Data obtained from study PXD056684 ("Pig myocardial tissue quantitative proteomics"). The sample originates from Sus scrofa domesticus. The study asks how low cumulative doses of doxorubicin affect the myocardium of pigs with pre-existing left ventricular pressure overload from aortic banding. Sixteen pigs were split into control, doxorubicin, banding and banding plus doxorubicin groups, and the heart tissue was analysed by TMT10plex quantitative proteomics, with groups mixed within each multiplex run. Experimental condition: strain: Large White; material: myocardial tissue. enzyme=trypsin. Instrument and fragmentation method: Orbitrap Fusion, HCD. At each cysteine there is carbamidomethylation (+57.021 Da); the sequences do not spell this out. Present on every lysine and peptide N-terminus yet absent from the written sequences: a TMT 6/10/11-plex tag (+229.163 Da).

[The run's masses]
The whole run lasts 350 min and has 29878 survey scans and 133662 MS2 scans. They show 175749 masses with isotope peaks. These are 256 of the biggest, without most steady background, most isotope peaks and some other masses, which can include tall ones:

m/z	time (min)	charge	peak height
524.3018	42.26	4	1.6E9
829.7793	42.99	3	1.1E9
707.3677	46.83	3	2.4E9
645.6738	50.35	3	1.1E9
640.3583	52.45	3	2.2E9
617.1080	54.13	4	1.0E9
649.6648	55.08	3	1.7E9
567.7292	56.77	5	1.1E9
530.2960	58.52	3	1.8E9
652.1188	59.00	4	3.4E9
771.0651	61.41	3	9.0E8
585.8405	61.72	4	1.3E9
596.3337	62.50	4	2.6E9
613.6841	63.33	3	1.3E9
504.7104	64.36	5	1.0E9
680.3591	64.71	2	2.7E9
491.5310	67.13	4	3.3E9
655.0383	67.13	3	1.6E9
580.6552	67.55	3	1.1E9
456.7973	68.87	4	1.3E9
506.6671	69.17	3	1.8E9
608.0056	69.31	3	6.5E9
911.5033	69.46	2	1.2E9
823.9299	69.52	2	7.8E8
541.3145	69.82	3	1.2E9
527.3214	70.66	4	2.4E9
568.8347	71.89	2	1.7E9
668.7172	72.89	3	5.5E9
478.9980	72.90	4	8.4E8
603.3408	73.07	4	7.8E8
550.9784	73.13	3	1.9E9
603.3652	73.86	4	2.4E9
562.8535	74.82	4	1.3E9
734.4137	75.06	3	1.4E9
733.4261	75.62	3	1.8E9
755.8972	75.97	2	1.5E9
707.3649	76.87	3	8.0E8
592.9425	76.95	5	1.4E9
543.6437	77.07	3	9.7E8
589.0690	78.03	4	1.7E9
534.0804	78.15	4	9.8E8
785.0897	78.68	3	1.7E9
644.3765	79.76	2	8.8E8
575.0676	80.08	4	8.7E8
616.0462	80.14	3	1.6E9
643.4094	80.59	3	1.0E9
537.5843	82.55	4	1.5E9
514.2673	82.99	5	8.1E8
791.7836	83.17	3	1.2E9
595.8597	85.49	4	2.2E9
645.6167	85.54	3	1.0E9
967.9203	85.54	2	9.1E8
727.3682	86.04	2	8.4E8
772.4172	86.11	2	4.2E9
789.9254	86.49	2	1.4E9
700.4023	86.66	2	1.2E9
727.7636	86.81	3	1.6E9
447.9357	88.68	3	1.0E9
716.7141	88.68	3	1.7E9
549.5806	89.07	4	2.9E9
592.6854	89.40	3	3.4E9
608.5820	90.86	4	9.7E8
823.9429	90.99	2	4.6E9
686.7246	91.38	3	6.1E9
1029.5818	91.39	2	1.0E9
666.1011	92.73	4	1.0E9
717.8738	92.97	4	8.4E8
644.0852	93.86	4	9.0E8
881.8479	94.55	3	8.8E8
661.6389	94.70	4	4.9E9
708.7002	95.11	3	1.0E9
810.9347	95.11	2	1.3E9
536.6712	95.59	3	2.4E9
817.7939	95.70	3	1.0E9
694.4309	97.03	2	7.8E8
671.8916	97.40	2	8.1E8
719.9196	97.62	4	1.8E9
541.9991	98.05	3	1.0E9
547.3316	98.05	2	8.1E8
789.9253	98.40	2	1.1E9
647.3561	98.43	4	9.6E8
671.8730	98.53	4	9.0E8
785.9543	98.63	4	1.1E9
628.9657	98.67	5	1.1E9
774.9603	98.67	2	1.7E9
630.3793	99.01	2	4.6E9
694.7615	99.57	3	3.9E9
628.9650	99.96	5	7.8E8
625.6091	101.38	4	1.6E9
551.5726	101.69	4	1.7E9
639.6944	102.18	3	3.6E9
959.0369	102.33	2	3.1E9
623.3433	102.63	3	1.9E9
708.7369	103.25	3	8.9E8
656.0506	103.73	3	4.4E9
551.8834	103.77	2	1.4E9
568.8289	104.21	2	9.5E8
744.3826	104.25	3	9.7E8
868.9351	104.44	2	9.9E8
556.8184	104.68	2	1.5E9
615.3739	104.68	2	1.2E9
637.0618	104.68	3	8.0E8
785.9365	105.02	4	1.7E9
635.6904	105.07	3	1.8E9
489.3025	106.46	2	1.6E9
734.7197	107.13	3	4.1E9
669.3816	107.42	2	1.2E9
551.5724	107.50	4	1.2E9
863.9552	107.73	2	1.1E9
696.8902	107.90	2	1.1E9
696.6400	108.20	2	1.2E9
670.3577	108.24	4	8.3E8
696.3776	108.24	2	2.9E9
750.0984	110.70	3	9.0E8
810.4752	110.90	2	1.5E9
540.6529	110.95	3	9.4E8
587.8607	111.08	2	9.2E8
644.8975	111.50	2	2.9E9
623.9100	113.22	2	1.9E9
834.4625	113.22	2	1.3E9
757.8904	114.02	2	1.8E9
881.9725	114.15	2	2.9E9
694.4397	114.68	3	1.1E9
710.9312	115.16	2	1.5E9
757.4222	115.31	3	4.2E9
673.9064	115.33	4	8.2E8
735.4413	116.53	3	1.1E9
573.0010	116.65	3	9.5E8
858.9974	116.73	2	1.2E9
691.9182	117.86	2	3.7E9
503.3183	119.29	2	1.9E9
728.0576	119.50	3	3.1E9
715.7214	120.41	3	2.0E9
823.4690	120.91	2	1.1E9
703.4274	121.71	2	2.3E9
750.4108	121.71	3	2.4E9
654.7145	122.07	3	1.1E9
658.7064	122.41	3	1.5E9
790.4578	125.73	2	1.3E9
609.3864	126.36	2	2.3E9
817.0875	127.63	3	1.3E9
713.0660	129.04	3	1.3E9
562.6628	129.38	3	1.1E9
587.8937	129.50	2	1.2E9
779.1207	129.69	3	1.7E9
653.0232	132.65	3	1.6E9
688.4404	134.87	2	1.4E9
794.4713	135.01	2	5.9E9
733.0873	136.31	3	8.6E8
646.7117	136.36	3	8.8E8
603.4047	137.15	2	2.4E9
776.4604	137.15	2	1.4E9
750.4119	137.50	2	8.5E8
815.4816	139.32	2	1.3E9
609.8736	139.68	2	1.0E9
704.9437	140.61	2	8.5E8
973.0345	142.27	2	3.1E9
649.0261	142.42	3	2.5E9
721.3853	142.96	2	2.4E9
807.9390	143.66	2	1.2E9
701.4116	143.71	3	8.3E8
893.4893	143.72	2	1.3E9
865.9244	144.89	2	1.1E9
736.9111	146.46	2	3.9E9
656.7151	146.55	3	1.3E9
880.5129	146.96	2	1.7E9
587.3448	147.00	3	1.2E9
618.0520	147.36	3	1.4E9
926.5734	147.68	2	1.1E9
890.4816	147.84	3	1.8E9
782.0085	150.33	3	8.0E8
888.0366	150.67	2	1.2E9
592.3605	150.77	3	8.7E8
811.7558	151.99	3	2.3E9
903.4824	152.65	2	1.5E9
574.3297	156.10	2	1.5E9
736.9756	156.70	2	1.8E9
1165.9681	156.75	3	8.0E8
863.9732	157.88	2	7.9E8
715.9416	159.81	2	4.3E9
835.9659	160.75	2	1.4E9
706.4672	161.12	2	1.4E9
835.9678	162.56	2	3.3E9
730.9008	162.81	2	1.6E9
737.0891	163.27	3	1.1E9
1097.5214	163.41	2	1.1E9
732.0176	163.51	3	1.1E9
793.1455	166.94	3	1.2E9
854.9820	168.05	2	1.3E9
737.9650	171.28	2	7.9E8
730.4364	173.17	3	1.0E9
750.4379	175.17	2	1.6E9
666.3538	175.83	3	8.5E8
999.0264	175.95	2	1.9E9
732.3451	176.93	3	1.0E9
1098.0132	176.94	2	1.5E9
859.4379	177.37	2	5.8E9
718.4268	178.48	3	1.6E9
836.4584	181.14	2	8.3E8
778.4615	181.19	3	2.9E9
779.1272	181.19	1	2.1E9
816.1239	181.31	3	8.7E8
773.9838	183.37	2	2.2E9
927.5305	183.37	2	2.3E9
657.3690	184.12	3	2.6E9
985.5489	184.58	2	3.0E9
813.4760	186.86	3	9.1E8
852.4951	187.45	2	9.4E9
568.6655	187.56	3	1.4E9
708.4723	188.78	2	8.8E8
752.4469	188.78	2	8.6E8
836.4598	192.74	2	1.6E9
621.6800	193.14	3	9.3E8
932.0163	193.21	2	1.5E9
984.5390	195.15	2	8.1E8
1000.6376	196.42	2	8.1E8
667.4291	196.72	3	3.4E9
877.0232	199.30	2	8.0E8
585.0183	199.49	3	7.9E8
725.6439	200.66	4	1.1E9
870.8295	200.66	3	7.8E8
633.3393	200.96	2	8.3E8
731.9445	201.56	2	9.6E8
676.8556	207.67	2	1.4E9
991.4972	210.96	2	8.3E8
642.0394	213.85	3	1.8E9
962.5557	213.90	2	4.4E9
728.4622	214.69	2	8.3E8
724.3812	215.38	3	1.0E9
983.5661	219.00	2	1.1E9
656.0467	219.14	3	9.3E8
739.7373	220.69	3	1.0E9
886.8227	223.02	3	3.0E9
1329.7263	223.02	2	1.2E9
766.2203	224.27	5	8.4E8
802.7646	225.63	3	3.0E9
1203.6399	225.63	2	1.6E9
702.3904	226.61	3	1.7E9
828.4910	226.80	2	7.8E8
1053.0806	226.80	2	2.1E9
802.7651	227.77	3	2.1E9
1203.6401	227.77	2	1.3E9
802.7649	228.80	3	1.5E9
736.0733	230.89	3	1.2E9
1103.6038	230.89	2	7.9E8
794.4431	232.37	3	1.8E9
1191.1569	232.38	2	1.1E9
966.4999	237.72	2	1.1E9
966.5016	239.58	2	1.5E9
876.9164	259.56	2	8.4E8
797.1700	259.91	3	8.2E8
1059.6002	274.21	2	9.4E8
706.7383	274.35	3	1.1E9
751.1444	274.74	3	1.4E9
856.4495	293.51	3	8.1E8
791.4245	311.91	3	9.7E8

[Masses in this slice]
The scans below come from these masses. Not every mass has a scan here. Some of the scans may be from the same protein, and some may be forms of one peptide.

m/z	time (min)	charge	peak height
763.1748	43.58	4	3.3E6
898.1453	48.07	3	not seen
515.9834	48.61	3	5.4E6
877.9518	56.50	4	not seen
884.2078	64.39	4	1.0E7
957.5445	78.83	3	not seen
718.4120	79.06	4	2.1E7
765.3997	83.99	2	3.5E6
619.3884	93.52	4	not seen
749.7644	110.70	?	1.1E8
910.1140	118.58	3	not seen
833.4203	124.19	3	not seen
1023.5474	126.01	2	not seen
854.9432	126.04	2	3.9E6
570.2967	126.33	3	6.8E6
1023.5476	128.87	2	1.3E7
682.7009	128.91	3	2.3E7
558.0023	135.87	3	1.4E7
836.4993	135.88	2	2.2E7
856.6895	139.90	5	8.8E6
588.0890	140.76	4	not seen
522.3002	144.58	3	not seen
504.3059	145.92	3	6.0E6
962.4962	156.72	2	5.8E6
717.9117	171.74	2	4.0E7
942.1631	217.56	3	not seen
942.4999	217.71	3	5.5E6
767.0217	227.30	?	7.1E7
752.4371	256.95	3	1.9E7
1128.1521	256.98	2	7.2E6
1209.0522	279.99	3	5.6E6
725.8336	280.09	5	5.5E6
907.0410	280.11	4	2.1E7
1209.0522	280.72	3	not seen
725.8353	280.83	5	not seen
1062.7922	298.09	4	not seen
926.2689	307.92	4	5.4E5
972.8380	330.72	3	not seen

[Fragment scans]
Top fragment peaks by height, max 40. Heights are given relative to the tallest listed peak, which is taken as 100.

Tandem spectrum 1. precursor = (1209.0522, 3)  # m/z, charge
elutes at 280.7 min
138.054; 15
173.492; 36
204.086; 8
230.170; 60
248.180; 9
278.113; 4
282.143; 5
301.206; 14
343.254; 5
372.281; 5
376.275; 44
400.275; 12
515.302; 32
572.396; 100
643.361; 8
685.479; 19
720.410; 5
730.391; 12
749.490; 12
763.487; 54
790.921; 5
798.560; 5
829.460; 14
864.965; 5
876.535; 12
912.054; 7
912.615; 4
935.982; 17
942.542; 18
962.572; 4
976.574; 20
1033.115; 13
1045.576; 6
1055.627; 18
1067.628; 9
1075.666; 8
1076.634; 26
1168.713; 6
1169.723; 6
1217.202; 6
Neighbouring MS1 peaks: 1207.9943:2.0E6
Assignment: AVDQSVLLLKPEAELSPTTVYNLLPVK
How sure: 0.99
Other possibilities: none found
Source protein: Alpha-2-macroglobulin (A2M, A0A8D1N1B1)
Peak assignments: 572.396 (y3), 230.170 (whole tag), 763.487 (b10^2+), 376.275 (y1), 515.302 (b3), 1076.634 (b16^2+), 976.574 (b14^2+), 685.479 (y4), 942.542 (b7), 1055.627 (b8), 829.460 (b6), 301.206 (b1), 1033.115 (b15^2+), 730.391 (b5), 876.535 (b12^2+), 400.275 (b2), 1067.628 (b16-H2O^2+), 1075.666 (y7), 643.361 (b4), 912.054 (b13^2+), 1217.202 (b19-H2O^2+), 1169.723 (b9 isotope), 1168.713 (b9), 372.281 (a2), 798.560 (y5), 278.113 (int YN)

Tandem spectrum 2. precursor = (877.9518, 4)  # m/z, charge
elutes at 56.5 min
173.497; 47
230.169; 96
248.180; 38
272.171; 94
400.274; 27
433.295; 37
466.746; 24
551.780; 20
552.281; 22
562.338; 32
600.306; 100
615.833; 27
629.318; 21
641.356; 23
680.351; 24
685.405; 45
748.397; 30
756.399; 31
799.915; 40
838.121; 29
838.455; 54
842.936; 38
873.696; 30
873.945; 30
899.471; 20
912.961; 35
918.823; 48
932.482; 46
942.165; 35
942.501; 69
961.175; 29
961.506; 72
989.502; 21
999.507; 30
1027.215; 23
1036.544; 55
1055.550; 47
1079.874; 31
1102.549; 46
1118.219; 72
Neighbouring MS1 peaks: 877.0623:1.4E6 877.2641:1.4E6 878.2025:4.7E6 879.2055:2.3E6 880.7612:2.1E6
Assignment: YEVSKSETESPEPVEESKEQQEPR
How sure: 0.90
Other possibilities: none found
Source protein: Protein disulfide-isomerase TMX3 (TMX3, A0A4X1TWN6)
Peak assignments: 230.169 (whole tag), 272.171 (y2), 799.915 (b10^2+), 842.936 (y12^2+), 912.961 (b12^2+), 1079.874 (b22^3+), 756.399 (b9^2+), 873.696 (precursor-NH3^4+), 999.507 (y15^2+), 873.945 (precursor-NH3^4+ isotope), 615.833 (y8^2+), 680.351 (y9^2+), 641.356 (b7^2+)

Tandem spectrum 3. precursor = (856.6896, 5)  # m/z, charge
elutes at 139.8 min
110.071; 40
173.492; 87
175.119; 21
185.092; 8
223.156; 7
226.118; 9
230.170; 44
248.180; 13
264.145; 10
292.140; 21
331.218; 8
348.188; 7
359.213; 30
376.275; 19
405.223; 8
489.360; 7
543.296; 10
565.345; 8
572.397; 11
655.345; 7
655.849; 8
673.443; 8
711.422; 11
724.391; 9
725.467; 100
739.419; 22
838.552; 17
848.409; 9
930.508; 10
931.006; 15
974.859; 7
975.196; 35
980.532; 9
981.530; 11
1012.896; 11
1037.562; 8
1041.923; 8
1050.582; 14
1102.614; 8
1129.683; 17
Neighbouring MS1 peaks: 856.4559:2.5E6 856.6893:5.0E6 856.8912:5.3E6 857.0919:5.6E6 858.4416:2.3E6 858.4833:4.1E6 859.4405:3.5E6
Assignment: EPSPVPQPENKPESKPGPAGPDLLPGHIPIQVIR with an M+1 precursor
How sure: 0.85
Other possibilities: none of these, probability 0.15
Source protein: BAG family molecular chaperone regulator 3 (BAG3, A0A0B8RTW8)
Peak assignments: 725.467 (y6), 230.170 (whole tag), 110.071 (Imm-H), 975.196 (b22^3+), 359.213 (b1), 739.419 (b5), 175.119 (y1), 292.140 (int PGH), 1129.683 (y10), 838.552 (y7), 1050.582 (b24^3+), 1012.896 (b23^3+), 711.422 (a5), 543.296 (b3), 226.118 (int PQ), 405.223 (int LPGH), 565.345 (y10^2+), 331.218 (a1), 185.092 (int PS)

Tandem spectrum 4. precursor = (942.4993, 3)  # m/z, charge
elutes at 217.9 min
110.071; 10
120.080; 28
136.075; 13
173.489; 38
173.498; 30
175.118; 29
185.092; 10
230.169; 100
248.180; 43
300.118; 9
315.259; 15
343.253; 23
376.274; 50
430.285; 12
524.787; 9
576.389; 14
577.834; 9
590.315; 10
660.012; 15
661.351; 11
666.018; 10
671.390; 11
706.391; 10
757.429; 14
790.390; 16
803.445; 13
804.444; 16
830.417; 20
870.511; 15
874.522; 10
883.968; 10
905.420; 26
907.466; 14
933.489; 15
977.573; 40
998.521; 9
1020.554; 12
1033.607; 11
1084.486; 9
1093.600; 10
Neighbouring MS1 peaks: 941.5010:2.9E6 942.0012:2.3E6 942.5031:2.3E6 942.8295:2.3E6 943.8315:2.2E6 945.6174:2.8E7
Assignment: EVTFNSLLCPSDAGASEQLSLK with an M+1 precursor
How sure: 0.80
Other possibilities: none of these, probability 0.20
Source protein: Alpha-2-macroglobulin (A2M, A0A8D1N1B1), if the peptide is right
Peak assignments: 230.169 (whole tag), 376.274 (y1), 120.080 (Imm-F), 576.389 (y3), 907.466 (b6), 1020.554 (b7), 430.285 (a2), 1033.607 (y7), 706.391 (b4)

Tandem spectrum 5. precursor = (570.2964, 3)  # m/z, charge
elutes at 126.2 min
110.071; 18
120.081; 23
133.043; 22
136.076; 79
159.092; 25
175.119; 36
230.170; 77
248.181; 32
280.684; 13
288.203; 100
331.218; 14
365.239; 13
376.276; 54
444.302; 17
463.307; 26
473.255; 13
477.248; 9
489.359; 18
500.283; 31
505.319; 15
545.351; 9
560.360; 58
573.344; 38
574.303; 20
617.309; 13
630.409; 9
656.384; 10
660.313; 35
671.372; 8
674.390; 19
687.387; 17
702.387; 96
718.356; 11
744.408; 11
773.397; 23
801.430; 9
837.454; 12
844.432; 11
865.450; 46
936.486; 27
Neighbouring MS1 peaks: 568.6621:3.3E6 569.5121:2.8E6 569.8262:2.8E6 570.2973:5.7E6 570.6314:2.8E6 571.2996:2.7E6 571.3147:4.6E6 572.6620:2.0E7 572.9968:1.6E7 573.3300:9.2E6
Assignment: TIEEYAICPDLR
How sure: 0.99
Other possibilities: none found
Source protein: Phosphoglucomutase 5 (A0A8D1KPQ3)
Peak assignments: 288.203 (y2), 702.387 (b4), 136.076 (Imm-Y), 230.170 (whole tag), 865.450 (b5), 573.344 (b3), 175.119 (y1), 660.313 (y5), 500.283 (y4), 936.486 (b6), 773.397 (y6), 133.043 (Imm-C(cam)), 674.390 (a4), 444.302 (b2), 331.218 (b1), 837.454 (a5), 844.432 (y7), 545.351 (a3)
Looks chimeric with: NETLGGTCLNVGCIPSK, charge 4, m/z 570.30; its peaks: 376.276 (y1), 463.307 (y2), 473.255 (b2), 560.360 (y3), 574.303 (b3), 687.387 (b4), 744.408 (b5), 801.430 (b6)

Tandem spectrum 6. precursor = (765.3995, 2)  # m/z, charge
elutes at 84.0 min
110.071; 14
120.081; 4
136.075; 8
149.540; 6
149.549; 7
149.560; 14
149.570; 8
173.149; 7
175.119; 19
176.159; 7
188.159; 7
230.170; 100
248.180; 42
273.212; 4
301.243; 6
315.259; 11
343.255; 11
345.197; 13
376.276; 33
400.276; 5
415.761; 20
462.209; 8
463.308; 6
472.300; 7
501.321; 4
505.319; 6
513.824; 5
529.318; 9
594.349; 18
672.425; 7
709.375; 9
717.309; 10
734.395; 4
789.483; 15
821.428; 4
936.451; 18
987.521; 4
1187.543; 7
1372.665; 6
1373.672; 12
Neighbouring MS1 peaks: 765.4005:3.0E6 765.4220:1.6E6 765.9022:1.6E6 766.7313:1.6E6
Assignment: LGEYEDMSK
How sure: 0.99
Other possibilities: none found
Source protein: Tubulin-folding cofactor B (TBCB, Q8HXL4)
Peak assignments: 230.170 (whole tag), 376.276 (y1), 594.349 (y3), 936.451 (b6), 315.259 (a1), 343.255 (b1), 709.375 (y4), 529.318 (b3), 136.075 (Imm-Y), 1187.543 (y8), 463.308 (y2), 400.276 (b2), 501.321 (a3), 821.428 (b5)

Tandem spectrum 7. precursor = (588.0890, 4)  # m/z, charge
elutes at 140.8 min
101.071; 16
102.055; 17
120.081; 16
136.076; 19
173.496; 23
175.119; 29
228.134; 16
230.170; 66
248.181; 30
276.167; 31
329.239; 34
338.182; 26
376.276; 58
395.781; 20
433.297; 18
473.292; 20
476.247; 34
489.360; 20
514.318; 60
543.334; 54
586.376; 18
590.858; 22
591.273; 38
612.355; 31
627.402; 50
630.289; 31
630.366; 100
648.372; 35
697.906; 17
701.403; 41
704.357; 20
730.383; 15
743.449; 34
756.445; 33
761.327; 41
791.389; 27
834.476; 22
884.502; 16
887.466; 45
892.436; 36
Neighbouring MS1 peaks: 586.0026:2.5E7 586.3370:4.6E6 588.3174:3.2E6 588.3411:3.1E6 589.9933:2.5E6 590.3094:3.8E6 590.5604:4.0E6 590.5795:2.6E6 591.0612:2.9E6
Assignment: VQGLEQAVDNFEGKK
How sure: 0.99
Other possibilities: none found
Source protein: BAG family molecular chaperone regulator 3 (BAG3, A0A0B8RTW8)
Peak assignments: 230.170 (whole tag), 514.318 (b3), 376.276 (y1), 627.402 (b4), 648.372 (y7^2+), 329.239 (b1), 756.445 (b5), 590.858 (y6^2+), 395.781 (y3^2+), 102.055 (Imm-E), 697.906 (y8^2+), 884.502 (b6), 120.081 (Imm-F), 101.071 (Imm-Q)
Looks chimeric with: VVDSLQTSLDAETR, charge 3, m/z 588.32; its peaks: 175.119 (y1), 276.167 (y2), 476.247 (y4), 543.334 (b3), 591.273 (y5), 630.366 (b4), 704.357 (y6), 743.449 (b5), 791.389 (y7), 892.436 (y8)

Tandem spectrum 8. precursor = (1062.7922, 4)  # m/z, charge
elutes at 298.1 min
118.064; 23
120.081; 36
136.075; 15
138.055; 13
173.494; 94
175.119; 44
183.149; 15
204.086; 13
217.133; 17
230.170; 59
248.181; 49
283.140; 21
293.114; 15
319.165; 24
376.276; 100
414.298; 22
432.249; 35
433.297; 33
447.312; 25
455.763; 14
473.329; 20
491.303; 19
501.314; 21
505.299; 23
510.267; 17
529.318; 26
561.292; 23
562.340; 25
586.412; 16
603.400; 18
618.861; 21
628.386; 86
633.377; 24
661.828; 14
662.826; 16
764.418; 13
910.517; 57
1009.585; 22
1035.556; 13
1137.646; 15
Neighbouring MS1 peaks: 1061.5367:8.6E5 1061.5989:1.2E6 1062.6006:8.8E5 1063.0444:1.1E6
Assignment: AIDVPGQVQVYELQPSSLETDQPLQEIM(ox)EMAADK with an M+1 precursor
How sure: 0.75
Other possibilities: none of these, probability 0.25
Source protein: BAG family molecular chaperone regulator 3 (BAG3, A0A0B8RTW8), if the peptide is right
Peak assignments: 376.276 (y1), 628.386 (b4), 230.170 (whole tag), 910.517 (b7), 529.318 (b3), 562.340 (y3), 633.377 (y4), 1009.585 (b8), 283.140 (int PGQ), 491.303 (y2), 510.267 (int PGQVQ), 1137.646 (b9), 136.075 (Imm-Y), 764.418 (y5)

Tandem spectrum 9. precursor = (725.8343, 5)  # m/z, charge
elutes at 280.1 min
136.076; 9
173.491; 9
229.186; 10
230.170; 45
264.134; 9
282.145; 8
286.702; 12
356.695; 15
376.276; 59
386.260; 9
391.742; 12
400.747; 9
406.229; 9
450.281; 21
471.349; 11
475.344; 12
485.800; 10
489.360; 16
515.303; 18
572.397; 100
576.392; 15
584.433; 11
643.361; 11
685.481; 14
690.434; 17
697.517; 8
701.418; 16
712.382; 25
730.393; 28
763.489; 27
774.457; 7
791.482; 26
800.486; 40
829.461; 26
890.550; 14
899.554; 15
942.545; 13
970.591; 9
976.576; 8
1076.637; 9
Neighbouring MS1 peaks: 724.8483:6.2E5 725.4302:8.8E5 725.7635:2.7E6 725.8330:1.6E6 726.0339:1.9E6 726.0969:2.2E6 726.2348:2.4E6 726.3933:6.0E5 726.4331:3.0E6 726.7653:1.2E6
The same neutral mass as scan 1, at another charge. The peaks in common include that scan's b6, b7, b10^2+, b14^2+, b16^2+, y1, y3 and y4.
Assignment: AVDQSVLLLKPEAELSPTTVYNLLPVK
How sure: 0.90
Other possibilities: none found
Source protein: Alpha-2-macroglobulin (A2M, A0A8D1N1B1)
Peak assignments: 572.397 (y3), 376.276 (y1), 230.170 (whole tag), 730.393 (b5), 763.489 (b10^2+), 829.461 (b6), 712.382 (b5-H2O), 515.303 (b3), 685.481 (y4), 942.545 (b7), 286.702 (y3^2+), 475.344 (y2), 643.361 (b4), 471.349 (int LK), 584.433 (int LLK), 136.076 (Imm-Y), 1076.637 (b16^2+), 697.517 (int LLLK), 976.576 (b14^2+)
Looks chimeric with: LAWTVVASEVVTNSLK, charge 3, m/z 725.76; its peaks: 489.360 (y2), 576.392 (y3), 690.434 (y4), 701.418 (b4), 791.482 (y5), 800.486 (b5), 890.550 (y6), 899.554 (b6), 970.591 (b7)

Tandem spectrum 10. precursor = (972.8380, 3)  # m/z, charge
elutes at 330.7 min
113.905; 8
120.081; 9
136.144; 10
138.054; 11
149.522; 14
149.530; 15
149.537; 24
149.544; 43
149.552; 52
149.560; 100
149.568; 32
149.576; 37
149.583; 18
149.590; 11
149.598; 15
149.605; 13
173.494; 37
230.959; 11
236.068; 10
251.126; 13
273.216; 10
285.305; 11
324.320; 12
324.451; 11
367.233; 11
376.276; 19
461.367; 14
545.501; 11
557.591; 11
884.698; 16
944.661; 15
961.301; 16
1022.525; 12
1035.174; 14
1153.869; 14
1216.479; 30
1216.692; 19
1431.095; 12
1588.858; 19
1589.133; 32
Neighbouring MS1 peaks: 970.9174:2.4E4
Assignment: not identified

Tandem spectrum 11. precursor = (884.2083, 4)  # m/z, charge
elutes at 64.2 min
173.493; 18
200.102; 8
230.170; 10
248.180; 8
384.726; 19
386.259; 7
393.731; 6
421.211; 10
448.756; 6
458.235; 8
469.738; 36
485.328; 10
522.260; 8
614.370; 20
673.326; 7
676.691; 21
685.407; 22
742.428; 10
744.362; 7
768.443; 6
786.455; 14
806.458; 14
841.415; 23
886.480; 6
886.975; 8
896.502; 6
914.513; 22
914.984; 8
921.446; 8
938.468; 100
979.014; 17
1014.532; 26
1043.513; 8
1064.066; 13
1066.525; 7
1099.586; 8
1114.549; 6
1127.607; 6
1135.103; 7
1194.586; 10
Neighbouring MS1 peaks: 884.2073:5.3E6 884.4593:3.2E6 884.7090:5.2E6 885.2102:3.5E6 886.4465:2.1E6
Assignment: GVVEATQPDKQCGQAVAAAGAQPPASQGPER
How sure: 0.99
Other possibilities: none found
Source protein: BAG family molecular chaperone regulator 3 (BAG3, A0A0B8RTW8)
Peak assignments: 938.468 (y9), 469.738 (y9^2+), 1014.532 (b15^2+), 841.415 (y8), 685.407 (b5), 914.513 (b7), 614.370 (b4), 979.014 (b14^2+), 806.458 (b11^2+), 786.455 (b6), 1064.066 (b16^2+), 485.328 (b3), 742.428 (b10^2+), 421.211 (y8^2+), 230.170 (whole tag), 1194.586 (y12), 200.102 (int QA), 458.235 (y4), 921.446 (y9-NH3), 1099.586 (b17^2+), 914.984 (b13^2+), 886.975 (b12^2+ isotope), 1066.525 (y10), 386.259 (b2), 1135.103 (b18^2+), 744.362 (y7), 673.326 (y6), 768.443 (b6-H2O), 886.480 (b12^2+), 896.502 (b7-H2O)

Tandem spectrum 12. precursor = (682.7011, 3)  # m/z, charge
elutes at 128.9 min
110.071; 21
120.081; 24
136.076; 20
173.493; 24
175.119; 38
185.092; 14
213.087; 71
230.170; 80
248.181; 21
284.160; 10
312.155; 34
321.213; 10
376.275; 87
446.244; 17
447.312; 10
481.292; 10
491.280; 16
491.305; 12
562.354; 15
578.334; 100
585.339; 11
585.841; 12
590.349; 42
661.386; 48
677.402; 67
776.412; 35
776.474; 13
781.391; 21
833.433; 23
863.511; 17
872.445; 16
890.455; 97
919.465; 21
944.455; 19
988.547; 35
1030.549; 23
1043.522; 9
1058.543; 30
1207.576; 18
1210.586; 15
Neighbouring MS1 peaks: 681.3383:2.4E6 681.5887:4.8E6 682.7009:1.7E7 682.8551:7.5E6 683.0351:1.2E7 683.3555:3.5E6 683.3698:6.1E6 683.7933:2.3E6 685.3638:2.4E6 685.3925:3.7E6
Assignment: FNVAN(deam)GGPAPDVVSDK
How sure: 0.99
Other possibilities: none found
Source protein: Phosphoglucomutase 5 (A0A8D1KPQ3)
Peak assignments: 578.334 (y3), 890.455 (b7), 376.275 (y1), 230.170 (whole tag), 213.087 (int PD), 677.402 (y4), 661.386 (b4), 590.349 (b3), 988.547 (y7), 776.412 (b5), 312.155 (int PDV), 1058.543 (b9), 120.081 (Imm-F), 833.433 (b6), 1030.549 (a9), 491.280 (b2), 872.445 (b7-H2O), 562.354 (a3), 185.092 (int PD-CO), 776.474 (y5), 491.305 (y2)

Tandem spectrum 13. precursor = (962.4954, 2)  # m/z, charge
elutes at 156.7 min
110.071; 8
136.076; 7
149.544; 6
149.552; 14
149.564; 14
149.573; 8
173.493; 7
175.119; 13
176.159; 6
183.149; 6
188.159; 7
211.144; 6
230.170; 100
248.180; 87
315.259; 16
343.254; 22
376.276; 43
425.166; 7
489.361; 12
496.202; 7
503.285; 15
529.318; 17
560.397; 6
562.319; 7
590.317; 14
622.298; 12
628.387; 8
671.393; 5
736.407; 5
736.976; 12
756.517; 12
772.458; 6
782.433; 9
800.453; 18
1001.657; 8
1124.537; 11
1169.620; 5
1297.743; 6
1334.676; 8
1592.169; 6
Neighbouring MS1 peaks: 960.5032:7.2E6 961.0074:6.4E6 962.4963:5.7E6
Assignment: ICSPLPLYEMQTSR
How sure: 0.90
Other possibilities: none found
Source protein: Alpha-2-macroglobulin (A2M, A0A8D1N1B1)
Peak assignments: 230.170 (whole tag), 343.254 (b1), 800.453 (b5), 315.259 (a1), 503.285 (b2), 590.317 (b3), 175.119 (y1), 622.298 (y5), 1124.537 (y9), 1334.676 (y11), 136.076 (Imm-Y), 562.319 (a3), 772.458 (a5)

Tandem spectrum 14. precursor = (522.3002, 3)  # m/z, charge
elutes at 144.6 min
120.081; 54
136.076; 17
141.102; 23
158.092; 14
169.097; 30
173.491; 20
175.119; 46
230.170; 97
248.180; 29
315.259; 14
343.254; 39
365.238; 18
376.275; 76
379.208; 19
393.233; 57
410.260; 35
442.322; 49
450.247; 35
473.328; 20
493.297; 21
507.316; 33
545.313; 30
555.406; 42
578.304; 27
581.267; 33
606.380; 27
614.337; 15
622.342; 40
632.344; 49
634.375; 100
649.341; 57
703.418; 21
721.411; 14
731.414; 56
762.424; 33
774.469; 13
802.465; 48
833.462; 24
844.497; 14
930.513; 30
Assignment: unknown
Part of the spectrum fits: YQIPALAQAGFR, charge 3, m/z 521.97; its peaks: 175.119 (y1), 379.208 (y3), 450.247 (y4), 578.304 (y5), 634.375 (b3), 649.341 (y6), 762.424 (y7), 802.465 (b5), 833.462 (y8), 930.513 (y9)

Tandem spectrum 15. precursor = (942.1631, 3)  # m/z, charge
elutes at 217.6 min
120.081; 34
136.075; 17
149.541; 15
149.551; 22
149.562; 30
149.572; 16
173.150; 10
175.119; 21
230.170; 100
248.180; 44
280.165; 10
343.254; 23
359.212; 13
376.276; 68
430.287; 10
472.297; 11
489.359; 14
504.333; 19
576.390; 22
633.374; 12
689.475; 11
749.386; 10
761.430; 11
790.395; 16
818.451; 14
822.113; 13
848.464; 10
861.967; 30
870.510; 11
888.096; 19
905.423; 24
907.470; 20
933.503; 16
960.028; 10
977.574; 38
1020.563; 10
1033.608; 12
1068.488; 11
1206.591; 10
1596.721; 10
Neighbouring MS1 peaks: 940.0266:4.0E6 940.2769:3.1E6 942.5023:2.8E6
Assignment: EVTFNSLLCPSDAGASEQLSLK
How sure: 0.90
Other possibilities: none found
Source protein: Alpha-2-macroglobulin (A2M, A0A8D1N1B1)
Peak assignments: 230.170 (whole tag), 376.276 (y1), 120.081 (Imm-F), 576.390 (y3), 907.470 (b6), 489.359 (y2), 359.212 (b1), 1033.608 (y7), 689.475 (y4), 430.287 (a2), 1020.563 (b7)

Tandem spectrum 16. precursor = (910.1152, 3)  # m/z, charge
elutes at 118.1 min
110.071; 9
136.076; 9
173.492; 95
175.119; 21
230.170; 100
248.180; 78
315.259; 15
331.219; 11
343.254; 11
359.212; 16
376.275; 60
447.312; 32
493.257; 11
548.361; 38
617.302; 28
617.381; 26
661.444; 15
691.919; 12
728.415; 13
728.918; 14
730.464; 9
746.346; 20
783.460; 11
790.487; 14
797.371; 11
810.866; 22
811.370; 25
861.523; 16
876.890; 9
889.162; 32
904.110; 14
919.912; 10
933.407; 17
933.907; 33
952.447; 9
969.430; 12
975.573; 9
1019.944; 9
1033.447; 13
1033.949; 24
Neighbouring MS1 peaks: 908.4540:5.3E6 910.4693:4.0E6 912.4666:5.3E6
Assignment: unknown
Part of the spectrum fits: EMTERLEDEEEMNAELTAK, charge 3, m/z 909.44; its peaks: 376.275 (y1), 447.312 (y2), 548.361 (y3), 661.444 (y4), 790.487 (y5), 861.523 (y6), 975.573 (y7)

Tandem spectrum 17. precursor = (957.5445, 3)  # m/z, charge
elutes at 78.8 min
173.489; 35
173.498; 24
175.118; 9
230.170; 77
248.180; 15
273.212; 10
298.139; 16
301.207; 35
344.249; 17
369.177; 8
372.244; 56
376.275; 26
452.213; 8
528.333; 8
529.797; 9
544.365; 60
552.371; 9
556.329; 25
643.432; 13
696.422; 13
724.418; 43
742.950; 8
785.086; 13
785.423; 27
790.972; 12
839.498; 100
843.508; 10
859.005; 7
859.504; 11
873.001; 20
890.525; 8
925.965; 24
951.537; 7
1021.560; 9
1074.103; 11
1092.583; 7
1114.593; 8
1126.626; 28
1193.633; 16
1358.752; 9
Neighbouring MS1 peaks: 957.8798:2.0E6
Assignment: AAPSPAPAEATPPKPGEAEVPAK
How sure: 0.99
Other possibilities: none found
Source protein: BAG family molecular chaperone regulator 3 (BAG3, A0A0B8RTW8)
Peak assignments: 839.498 (y12^2+), 230.170 (whole tag), 544.365 (y3), 372.244 (b2), 724.418 (b6), 301.207 (b1), 1126.626 (y9), 376.275 (y1), 556.329 (b4), 873.001 (b14^2+), 344.249 (a2), 1193.633 (b11), 298.139 (int PAE), 696.422 (a6), 643.432 (y4), 790.972 (y11^2+), 1074.103 (y17^2+), 843.508 (y6), 273.212 (a1), 552.371 (int PPK), 369.177 (int APAE), 1114.593 (b19^2+), 528.333 (a4), 951.537 (precursor-H2O^3+), 1092.583 (b10)

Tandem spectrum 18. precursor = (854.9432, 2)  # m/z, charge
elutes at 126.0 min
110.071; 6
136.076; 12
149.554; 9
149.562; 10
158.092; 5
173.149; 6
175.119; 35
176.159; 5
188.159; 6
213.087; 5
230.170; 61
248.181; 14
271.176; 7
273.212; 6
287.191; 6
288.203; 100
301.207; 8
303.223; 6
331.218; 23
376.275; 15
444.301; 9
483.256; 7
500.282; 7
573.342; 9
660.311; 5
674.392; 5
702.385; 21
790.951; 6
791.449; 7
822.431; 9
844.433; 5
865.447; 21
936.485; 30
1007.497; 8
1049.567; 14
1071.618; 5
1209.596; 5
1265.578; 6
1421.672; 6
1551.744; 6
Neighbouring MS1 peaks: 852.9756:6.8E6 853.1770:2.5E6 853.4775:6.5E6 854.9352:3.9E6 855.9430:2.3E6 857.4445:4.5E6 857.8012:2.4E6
Same neutral mass as scan 5, at another charge and at about the same time. Recurring here: that scan's b4, b5, b6, y1, y2, y4, y5 and y7.
Assignment: TIEEYAICPDLR
How sure: 0.99
Other possibilities: none found
Source protein: Phosphoglucomutase 5 (A0A8D1KPQ3)
Peak assignments: 288.203 (y2), 230.170 (whole tag), 175.119 (y1), 936.485 (b6), 331.218 (b1), 702.385 (b4), 865.447 (b5), 1049.567 (b7), 136.076 (Imm-Y), 444.301 (b2), 573.342 (b3), 1007.497 (y8), 483.256 (y4-NH3), 271.176 (y2-NH3), 500.282 (y4), 303.223 (a1), 1421.672 (b10), 1265.578 (y10), 844.433 (y7), 674.392 (a4), 660.311 (y5), 158.092 (y1-NH3), 213.087 (int PD), 1209.596 (b8)

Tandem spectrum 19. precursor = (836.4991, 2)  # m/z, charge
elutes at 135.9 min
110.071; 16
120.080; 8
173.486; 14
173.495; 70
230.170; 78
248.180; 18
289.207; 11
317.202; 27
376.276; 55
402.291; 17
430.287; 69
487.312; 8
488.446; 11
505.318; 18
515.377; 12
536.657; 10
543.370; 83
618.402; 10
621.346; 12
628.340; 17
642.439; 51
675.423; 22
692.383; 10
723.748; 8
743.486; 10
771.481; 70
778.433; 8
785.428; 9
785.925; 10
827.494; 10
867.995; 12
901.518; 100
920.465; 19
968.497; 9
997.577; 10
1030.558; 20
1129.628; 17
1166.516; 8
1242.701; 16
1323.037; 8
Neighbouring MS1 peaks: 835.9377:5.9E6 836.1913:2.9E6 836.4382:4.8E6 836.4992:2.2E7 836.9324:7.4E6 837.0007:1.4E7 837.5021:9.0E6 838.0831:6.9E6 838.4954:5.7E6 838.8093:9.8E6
Assignment: SLLVEPEGLEK
How sure: 0.99
Other possibilities: none found
Source protein: Alpha-2-macroglobulin (A2M, A0A8D1N1B1)
Peak assignments: 901.518 (y6), 543.370 (b3), 230.170 (whole tag), 771.481 (b5), 430.287 (b2), 376.276 (y1), 642.439 (b4), 317.202 (b1), 675.423 (y4), 1030.558 (y7), 505.318 (y2), 402.291 (a2), 1129.628 (y8), 515.377 (a3), 289.207 (a1), 827.494 (precursor-H2O^2+), 743.486 (a5), 997.577 (b7), 618.402 (y3), 487.312 (y2-H2O)

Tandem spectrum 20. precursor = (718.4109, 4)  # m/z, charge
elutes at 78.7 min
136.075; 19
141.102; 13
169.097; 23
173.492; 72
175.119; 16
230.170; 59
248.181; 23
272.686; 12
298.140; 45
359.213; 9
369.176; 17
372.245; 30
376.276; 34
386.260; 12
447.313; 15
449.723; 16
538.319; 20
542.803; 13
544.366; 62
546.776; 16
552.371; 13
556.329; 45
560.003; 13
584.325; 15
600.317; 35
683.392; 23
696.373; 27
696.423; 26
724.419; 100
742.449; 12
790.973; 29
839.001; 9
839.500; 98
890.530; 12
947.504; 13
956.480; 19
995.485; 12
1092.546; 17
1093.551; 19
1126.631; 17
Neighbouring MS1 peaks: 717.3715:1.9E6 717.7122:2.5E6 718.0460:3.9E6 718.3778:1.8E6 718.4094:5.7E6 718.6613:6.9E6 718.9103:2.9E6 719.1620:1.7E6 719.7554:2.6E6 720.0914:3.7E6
Same neutral mass as scan 17, in a different charge state and at about the same time. Shared peaks include scan 17's b2, b4, b6, y1, y3, y9, y11^2+ and y12^2+.
Assignment: AAPSPAPAEATPPKPGEAEVPAK
How sure: 0.90
Other possibilities: none found
Source protein: BAG family molecular chaperone regulator 3 (BAG3, A0A0B8RTW8)
Peak assignments: 724.419 (b6), 839.500 (y12^2+), 544.366 (y3), 230.170 (whole tag), 298.140 (int PAE), 556.329 (b4), 376.276 (y1), 372.245 (b2), 790.973 (y11^2+), 696.423 (a6), 169.097 (int AP), 538.319 (b4-H2O), 1126.631 (y9), 369.176 (int APAE), 447.313 (y2), 141.102 (int AP-CO), 552.371 (int PPK), 560.003 (y12^3+), 272.686 (y3^2+), 742.449 (y10^2+)

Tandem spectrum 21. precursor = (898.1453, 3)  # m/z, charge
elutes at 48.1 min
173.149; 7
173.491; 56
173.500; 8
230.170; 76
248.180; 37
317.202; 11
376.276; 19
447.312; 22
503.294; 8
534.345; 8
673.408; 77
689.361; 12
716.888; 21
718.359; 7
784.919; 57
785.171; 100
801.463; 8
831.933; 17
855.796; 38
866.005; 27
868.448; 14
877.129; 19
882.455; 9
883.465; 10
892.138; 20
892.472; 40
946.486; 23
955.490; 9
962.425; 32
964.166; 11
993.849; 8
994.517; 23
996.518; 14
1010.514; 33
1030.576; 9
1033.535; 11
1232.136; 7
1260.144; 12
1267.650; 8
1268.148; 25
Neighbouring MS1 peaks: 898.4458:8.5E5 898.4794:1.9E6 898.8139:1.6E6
Assignment: STGNEEDLKTETQQPEAK
How sure: 0.99
Other possibilities: none found
Source protein: BAG family molecular chaperone regulator 3 (BAG3, A0A0B8RTW8)
Peak assignments: 673.408 (y4), 230.170 (whole tag), 892.472 (precursor-NH3^3+), 1010.514 (b14^2+), 962.425 (b7), 866.005 (y11^2+), 946.486 (b13^2+), 447.312 (y2), 716.888 (b9^2+), 892.138 (precursor-H2O^3+), 376.276 (y1), 831.933 (b11^2+), 317.202 (b1), 882.455 (b12^2+), 1030.576 (y7), 801.463 (y5), 718.359 (b5)

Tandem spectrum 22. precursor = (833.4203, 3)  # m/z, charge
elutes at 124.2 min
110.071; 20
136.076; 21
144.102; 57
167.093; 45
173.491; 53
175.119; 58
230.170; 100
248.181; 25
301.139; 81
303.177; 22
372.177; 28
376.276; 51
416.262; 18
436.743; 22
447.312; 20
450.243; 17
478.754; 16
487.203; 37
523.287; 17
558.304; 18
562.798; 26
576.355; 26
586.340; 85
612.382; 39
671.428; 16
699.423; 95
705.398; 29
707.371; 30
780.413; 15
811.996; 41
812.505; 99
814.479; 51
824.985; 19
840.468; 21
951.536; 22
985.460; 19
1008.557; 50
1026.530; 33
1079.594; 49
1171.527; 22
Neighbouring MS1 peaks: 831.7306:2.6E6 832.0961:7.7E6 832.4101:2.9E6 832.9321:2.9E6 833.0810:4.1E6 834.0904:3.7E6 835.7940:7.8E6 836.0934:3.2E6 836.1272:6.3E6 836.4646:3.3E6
Assignment: NIELICQENEGENNPVLQR
How sure: 0.99
Other possibilities: none found
Source protein: Microtubule-associated protein RP/EB family member 1 (MAPRE1, A0A8D0SN16)
Peak assignments: 230.170 (whole tag), 812.505 (b5), 699.423 (b4), 586.340 (b3), 175.119 (y1), 612.382 (y5), 1026.530 (y9), 303.177 (y2), 840.468 (y7), 416.262 (y3), 671.428 (a4)

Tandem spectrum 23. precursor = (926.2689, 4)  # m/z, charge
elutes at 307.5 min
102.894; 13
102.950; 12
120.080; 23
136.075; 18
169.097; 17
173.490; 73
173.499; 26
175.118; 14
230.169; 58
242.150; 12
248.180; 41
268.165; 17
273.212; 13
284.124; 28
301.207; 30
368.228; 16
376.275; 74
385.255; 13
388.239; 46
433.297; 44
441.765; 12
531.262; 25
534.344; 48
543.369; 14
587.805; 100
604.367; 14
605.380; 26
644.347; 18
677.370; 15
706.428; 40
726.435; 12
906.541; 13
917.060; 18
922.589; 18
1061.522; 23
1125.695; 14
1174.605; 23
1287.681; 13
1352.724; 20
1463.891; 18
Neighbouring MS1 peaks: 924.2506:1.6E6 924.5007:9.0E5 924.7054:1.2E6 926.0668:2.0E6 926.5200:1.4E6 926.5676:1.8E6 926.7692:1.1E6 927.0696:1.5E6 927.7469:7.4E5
Assignment: FQVNNDNLLLLQQISLPAVPGEYSITATGK
How sure: 0.90
Other possibilities: none found
Source protein: Alpha-2-macroglobulin (A2M, A0A8D1N1B1)
Peak assignments: 376.275 (y1), 230.169 (whole tag), 534.344 (y3), 433.297 (y2), 706.428 (y5), 284.124 (int PGE), 605.380 (y4), 1061.522 (b7), 1174.605 (b8), 120.080 (Imm-F), 1352.724 (y11), 136.075 (Imm-Y), 268.165 (int PAV), 604.367 (b3), 906.541 (y7), 1287.681 (b9)
Looks chimeric with: ASPLQGVLSSLLAPLR, charge 2, m/z 926.07; its peaks: 175.118 (y1), 385.255 (y3), 388.239 (b2), 726.435 (b5), 1125.695 (y11), 1463.891 (y14)

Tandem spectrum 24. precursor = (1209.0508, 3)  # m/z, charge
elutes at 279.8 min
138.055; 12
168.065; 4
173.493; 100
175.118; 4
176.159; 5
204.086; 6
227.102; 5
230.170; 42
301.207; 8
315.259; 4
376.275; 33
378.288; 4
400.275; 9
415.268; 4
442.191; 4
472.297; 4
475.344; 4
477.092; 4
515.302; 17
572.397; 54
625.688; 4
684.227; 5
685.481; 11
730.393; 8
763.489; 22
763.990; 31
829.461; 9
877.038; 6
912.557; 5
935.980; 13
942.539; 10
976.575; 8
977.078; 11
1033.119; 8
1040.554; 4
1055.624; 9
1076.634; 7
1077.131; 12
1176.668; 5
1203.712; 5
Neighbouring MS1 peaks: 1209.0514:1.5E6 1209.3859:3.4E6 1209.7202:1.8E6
The same precursor as scan 1. Recurring here: scan 1's b8, b10^2+, b14^2+, b15^2+, b16^2+, y1, y3 and y4.
Assignment: AVDQSVLLLKPEAELSPTTVYNLLPVK
How sure: 0.99
Other possibilities: none found
Source protein: Alpha-2-macroglobulin (A2M, A0A8D1N1B1)
Peak assignments: 572.397 (y3), 230.170 (whole tag), 376.275 (y1), 763.990 (b10^2+ isotope), 763.489 (b10^2+), 515.302 (b3), 1077.131 (b16^2+ isotope), 977.078 (b14^2+ isotope), 685.481 (y4), 942.539 (b7), 1055.624 (b8), 400.275 (b2), 829.461 (b6), 301.207 (b1), 730.393 (b5), 976.575 (b14^2+), 1033.119 (b15^2+), 1076.634 (b16^2+), 227.102 (int PE), 475.344 (y2)

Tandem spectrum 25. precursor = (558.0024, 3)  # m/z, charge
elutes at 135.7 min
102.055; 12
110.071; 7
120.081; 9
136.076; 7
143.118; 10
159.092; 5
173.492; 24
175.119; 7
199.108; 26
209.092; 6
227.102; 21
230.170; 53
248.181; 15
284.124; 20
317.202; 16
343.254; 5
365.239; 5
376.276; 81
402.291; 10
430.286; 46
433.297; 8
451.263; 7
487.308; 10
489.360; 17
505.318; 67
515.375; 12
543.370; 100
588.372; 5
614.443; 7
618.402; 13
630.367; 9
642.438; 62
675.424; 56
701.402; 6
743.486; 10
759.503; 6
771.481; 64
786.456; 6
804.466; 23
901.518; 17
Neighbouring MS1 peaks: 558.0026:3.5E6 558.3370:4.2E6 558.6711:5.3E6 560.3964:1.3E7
The same neutral mass as scan 19, in a different charge state and at about the same time. Shared peaks include scan 19's b3, b4, b5, y1, y2, y3, y4 and y6.
Assignment: SLLVEPEGLEK
How sure: 0.99
Other possibilities: none found
Source protein: Alpha-2-macroglobulin (A2M, A0A8D1N1B1)
Peak assignments: 543.370 (b3), 376.276 (y1), 505.318 (y2), 771.481 (b5), 642.438 (b4), 675.424 (y4), 230.170 (whole tag), 430.286 (b2), 199.108 (int EP-CO), 804.466 (y5), 227.102 (int EP), 284.124 (int PEG), 901.518 (y6), 317.202 (b1), 618.402 (y3), 515.375 (a3), 102.055 (Imm-E), 743.486 (a5), 487.308 (y2-H2O), 402.291 (a2), 451.263 (y6^2+), 614.443 (a4), 786.456 (y5-H2O), 209.092 (int EP-H2O)

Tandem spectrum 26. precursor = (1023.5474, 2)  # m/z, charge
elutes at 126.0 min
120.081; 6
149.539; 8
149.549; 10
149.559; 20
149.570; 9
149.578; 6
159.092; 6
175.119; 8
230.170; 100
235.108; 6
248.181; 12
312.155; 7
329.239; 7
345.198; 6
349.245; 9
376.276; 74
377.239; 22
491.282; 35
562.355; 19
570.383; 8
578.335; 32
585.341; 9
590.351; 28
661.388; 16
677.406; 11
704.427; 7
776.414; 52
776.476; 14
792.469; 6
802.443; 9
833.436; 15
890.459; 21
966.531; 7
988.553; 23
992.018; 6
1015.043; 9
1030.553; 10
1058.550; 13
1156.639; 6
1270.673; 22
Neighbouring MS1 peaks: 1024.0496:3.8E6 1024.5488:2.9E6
Same neutral mass as scan 12, in a different charge state, but 3 min earlier. The peaks in common include that scan's b6, b7, b9, y1, y3, y4, y5 and y7.
Assignment: FNVAN(deam)GGPAPDVVSDK
How sure: 0.99
Other possibilities: none found
Source protein: Phosphoglucomutase 5 (A0A8D1KPQ3)
Peak assignments: 230.170 (whole tag), 376.276 (y1), 776.414 (b5), 491.282 (b2), 578.335 (y3), 590.351 (b3), 988.553 (y7), 377.239 (b1), 890.459 (b7), 562.355 (a3), 661.388 (b4), 833.436 (b6), 776.476 (y5), 1058.550 (b9), 677.406 (y4), 1030.553 (a9), 1015.043 (precursor-NH3^2+), 349.245 (a1), 312.155 (int PDV), 120.081 (Imm-F), 1156.639 (y9)

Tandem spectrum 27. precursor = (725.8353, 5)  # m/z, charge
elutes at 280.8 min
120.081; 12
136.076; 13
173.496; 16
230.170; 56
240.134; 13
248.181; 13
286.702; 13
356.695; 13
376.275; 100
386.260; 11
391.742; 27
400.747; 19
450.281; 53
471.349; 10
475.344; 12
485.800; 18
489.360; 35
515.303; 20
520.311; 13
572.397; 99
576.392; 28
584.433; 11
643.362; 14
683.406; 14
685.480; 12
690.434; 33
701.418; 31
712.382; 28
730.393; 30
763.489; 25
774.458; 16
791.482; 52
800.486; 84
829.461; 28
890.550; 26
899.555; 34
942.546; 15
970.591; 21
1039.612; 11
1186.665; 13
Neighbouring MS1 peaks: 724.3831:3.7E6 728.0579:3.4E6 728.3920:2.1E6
The same precursor as scan 9. The peaks in common include scan 9's b6, b7, b10^2+, y1, y2, y3, y3^2+ and y4.
Assignment: AVDQSVLLLKPEAELSPTTVYNLLPVK
How sure: 0.90
Other possibilities: none found
Source protein: Alpha-2-macroglobulin (A2M, A0A8D1N1B1)
Peak assignments: 376.275 (y1), 572.397 (y3), 230.170 (whole tag), 730.393 (b5), 829.461 (b6), 712.382 (b5-H2O), 763.489 (b10^2+), 515.303 (b3), 942.546 (b7), 643.362 (b4), 286.702 (y3^2+), 136.076 (Imm-Y), 475.344 (y2), 685.480 (y4), 584.433 (int LLK)
Looks chimeric with: LAWTVVASEVVTNSLK, charge 3, m/z 725.76; its peaks: 489.360 (y2), 576.392 (y3), 690.434 (y4), 701.418 (b4), 791.482 (y5), 800.486 (b5), 890.550 (y6), 899.555 (b6), 970.591 (b7), 1186.665 (b9)

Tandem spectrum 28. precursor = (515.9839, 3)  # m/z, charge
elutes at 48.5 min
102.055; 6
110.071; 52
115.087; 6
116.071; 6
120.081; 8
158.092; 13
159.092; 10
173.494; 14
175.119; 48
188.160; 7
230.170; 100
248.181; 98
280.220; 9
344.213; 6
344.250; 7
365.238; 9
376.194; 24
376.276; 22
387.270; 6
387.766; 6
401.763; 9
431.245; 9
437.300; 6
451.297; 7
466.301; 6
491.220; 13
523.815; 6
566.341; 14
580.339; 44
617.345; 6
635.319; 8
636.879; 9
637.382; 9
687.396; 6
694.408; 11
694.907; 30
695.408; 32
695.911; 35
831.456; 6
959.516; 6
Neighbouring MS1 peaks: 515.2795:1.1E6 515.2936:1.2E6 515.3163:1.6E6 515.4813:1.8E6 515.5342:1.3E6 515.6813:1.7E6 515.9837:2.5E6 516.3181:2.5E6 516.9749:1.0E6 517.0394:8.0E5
Assignment: KQSVEEIVR
How sure: 0.99
Other possibilities: none found
Source protein: Phosphoglucomutase 5 (A0A8D1KPQ3)
Peak assignments: 230.170 (whole tag), 175.119 (y1), 580.339 (b6^2+), 158.092 (y1-NH3), 401.763 (b3^2+), 637.382 (b7^2+ isotope), 636.879 (b7^2+), 451.297 (b4^2+), 959.516 (y8), 102.055 (Imm-E), 831.456 (y7), 387.270 (y3)

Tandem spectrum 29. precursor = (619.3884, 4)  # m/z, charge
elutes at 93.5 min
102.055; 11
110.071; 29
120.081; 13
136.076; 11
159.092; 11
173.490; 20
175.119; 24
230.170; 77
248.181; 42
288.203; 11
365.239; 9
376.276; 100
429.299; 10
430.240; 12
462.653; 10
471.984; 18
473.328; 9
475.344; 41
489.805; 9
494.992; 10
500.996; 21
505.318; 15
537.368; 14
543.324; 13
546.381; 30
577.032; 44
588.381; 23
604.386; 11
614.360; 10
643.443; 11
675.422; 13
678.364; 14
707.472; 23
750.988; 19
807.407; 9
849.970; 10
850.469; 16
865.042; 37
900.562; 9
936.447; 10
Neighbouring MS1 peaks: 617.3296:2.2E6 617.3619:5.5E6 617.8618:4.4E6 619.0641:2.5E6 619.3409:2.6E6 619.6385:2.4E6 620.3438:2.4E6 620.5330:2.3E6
Assignment: KKEVLQSLDAEAVK
How sure: 0.99
Other possibilities: none found
Source protein: Alpha-2-macroglobulin (A2M, A0A8D1N1B1)
Peak assignments: 376.276 (y1), 230.170 (whole tag), 577.032 (b9^3+), 475.344 (y2), 865.042 (b9^2+), 546.381 (y3), 707.472 (b6^2+), 500.996 (b7^3+), 750.988 (b7^2+), 471.984 (b6^3+), 537.368 (b3^2+), 675.422 (y4), 643.443 (b5^2+), 102.055 (Imm-E), 429.299 (b5^3+), 900.562 (b10^2+)

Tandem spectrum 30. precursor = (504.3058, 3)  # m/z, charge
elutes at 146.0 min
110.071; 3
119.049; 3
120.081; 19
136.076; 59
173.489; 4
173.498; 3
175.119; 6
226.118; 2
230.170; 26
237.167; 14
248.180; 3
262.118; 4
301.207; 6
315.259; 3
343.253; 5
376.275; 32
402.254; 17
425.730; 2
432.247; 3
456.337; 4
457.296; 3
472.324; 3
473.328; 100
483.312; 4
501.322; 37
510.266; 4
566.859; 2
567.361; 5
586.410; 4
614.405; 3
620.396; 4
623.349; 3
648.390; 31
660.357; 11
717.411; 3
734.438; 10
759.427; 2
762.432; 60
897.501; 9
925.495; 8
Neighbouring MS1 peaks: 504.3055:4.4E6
Assignment: ATVFNYLPK
How sure: 0.99
Other possibilities: none found
Source protein: Alpha-2-macroglobulin (A2M, A0A8D1N1B1)
Peak assignments: 473.328 (y2), 762.432 (b5), 136.076 (Imm-Y), 501.322 (b3), 376.275 (y1), 648.390 (b4), 230.170 (whole tag), 120.081 (Imm-F), 402.254 (b2), 237.167 (y2^2+), 734.438 (a5), 897.501 (a6), 925.495 (b6), 301.207 (b1), 262.118 (int FN), 586.410 (y3), 483.312 (b3-H2O), 620.396 (a4)

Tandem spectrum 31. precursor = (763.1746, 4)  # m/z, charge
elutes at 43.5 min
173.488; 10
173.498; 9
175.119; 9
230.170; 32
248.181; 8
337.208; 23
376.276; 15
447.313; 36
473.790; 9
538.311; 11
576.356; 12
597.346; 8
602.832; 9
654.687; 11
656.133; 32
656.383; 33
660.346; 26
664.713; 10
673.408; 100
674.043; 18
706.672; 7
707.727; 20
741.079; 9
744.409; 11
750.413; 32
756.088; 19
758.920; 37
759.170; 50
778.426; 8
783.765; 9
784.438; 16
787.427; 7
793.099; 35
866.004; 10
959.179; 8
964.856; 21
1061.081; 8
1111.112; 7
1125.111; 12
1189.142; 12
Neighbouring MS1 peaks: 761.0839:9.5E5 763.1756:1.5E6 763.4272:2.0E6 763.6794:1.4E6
Against scan 21, the neutral mass is about 357.26 Da heavier. The peaks in common include scan 21's y1, y2, y4 and y11^2+. Shifted by that mass, divided by the ion's charge: that scan's b12^2+ to 1061.081 (b13^2+ here), b13^2+ to 1125.111 (b14^2+ here), b14^2+ to 1189.142 (b15^2+ here).
Assignment: KSTGNEEDLKTETQQPEAK
How sure: 0.99
Other possibilities: none found
Source protein: BAG family molecular chaperone regulator 3 (BAG3, A0A0B8RTW8)
Peak assignments: 673.408 (y4), 759.170 (precursor-NH3^4+ isotope), 758.920 (precursor-NH3^4+), 447.313 (y2), 793.099 (b15^3+), 656.383 (y4-NH3), 230.170 (whole tag), 750.413 (b14^3+), 660.346 (b8^2+), 337.208 (y4^2+), 707.727 (b13^3+), 674.043 (b12^3+), 784.438 (y5-NH3), 376.276 (y1), 576.356 (y3), 1189.142 (b15^2+), 1125.111 (b14^2+), 538.311 (b6^2+), 866.004 (y11^2+), 602.832 (b7^2+), 473.790 (b5^2+), 1061.081 (b13^2+), 597.346 (b10^3+)

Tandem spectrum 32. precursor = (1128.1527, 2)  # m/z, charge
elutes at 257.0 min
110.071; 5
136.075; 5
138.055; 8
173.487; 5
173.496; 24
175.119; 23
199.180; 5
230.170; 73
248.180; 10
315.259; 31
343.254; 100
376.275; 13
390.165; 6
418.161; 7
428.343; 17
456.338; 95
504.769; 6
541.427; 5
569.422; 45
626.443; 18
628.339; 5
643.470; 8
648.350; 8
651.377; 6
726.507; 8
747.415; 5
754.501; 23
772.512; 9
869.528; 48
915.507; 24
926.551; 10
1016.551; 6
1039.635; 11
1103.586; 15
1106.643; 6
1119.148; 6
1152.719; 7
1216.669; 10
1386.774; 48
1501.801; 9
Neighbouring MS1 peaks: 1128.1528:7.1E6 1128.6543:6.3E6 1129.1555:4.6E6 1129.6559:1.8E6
Assignment: LIIGQN(deam)GILSTPAVSCIIR
How sure: 0.99
Other possibilities: none found
Source protein: Phosphoglucomutase 5 (A0A8D1KPQ3)
Peak assignments: 343.254 (b1), 456.338 (b2), 230.170 (whole tag), 1386.774 (y13), 869.528 (b6), 569.422 (b3), 315.259 (a1), 915.507 (y8), 175.119 (y1), 754.501 (b5), 626.443 (b4), 428.343 (a2), 1103.586 (y10), 1039.635 (b8), 926.551 (b7), 1216.669 (y11), 1501.801 (y14), 726.507 (a5), 648.350 (y5), 1152.719 (b9), 1016.551 (y9), 1119.148 (precursor-H2O^2+), 541.427 (a3), 747.415 (y6)

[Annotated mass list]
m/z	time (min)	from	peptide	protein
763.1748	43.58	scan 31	KSTGNEEDLKTETQQPEAK	BAG3
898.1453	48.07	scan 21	STGNEEDLKTETQQPEAK	BAG3
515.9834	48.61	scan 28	KQSVEEIVR	Phosphoglucomutase 5 (A0A8D1KPQ3)
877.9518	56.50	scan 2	YEVSKSETESPEPVEESKEQQEPR	TMX3
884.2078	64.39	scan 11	GVVEATQPDKQCGQAVAAAGAQPPASQGPER	BAG3
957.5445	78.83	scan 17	AAPSPAPAEATPPKPGEAEVPAK	BAG3
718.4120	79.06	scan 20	AAPSPAPAEATPPKPGEAEVPAK	BAG3
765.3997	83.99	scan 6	LGEYEDMSK	TBCB
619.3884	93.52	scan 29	KKEVLQSLDAEAVK	A2M
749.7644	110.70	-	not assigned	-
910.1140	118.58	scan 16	not assigned	-
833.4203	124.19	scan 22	NIELICQENEGENNPVLQR	MAPRE1
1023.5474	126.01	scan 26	FNVAN(deam)GGPAPDVVSDK	Phosphoglucomutase 5 (A0A8D1KPQ3)
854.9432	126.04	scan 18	TIEEYAICPDLR	Phosphoglucomutase 5 (A0A8D1KPQ3)
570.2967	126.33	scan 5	TIEEYAICPDLR	Phosphoglucomutase 5 (A0A8D1KPQ3)
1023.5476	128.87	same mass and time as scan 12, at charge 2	FNVAN(deam)GGPAPDVVSDK	Phosphoglucomutase 5 (A0A8D1KPQ3)
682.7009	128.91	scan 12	FNVAN(deam)GGPAPDVVSDK	Phosphoglucomutase 5 (A0A8D1KPQ3)
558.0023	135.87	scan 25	SLLVEPEGLEK	A2M
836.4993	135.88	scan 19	SLLVEPEGLEK	A2M
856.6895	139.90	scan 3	EPSPVPQPENKPESKPGPAGPDLLPGHIPIQVIR with an M+1 precursor	BAG3
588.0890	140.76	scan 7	VQGLEQAVDNFEGKK	BAG3
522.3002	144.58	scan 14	not assigned	-
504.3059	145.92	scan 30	ATVFNYLPK	A2M
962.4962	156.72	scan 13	ICSPLPLYEMQTSR	A2M
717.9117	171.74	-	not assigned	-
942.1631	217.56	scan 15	EVTFNSLLCPSDAGASEQLSLK	A2M
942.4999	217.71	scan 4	EVTFNSLLCPSDAGASEQLSLK with an M+1 precursor (uncertain)	A2M, if the peptide is right
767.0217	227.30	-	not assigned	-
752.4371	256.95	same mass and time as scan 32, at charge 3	LIIGQN(deam)GILSTPAVSCIIR	Phosphoglucomutase 5 (A0A8D1KPQ3)
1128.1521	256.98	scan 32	LIIGQN(deam)GILSTPAVSCIIR	Phosphoglucomutase 5 (A0A8D1KPQ3)
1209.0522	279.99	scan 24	AVDQSVLLLKPEAELSPTTVYNLLPVK	A2M
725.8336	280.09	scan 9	AVDQSVLLLKPEAELSPTTVYNLLPVK	A2M
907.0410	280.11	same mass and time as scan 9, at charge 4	AVDQSVLLLKPEAELSPTTVYNLLPVK	A2M
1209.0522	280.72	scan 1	AVDQSVLLLKPEAELSPTTVYNLLPVK	A2M
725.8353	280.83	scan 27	AVDQSVLLLKPEAELSPTTVYNLLPVK	A2M
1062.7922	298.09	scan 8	AIDVPGQVQVYELQPSSLETDQPLQEIM(ox)EMAADK with an M+1 precursor (uncertain)	BAG3, if the peptide is right
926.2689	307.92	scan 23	FQVNNDNLLLLQQISLPAVPGEYSITATGK	A2M
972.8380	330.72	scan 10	not assigned	-

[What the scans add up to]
- Scans 1, 9, 13, 15, 19, 23, 24, 25, 27, 29 and 30: 7 peptides of Alpha-2-macroglobulin (A2M, A0A8D1N1B1). These scans cover residues 647-673, 738-751, 865-873, 955-987, 1216-1229 and 1343-1372 of its 1526 residues. Scan 4 may belong here too.
- Scans 3, 7, 11, 17, 20, 21 and 31: 6 peptides of BAG family molecular chaperone regulator 3 (BAG3, A0A0B8RTW8). These scans cover residues 142-172, 313-346, 398-420, 434-448 and 536-554 of its 574 residues. Scan 8 may belong here too.
- Scans 5, 12, 18, 26, 28 and 32: 4 peptides of Phosphoglucomutase 5 (A0A8D1KPQ3). These scans cover residues 91-109, 136-151, 158-169 and 411-419 of its 595 residues.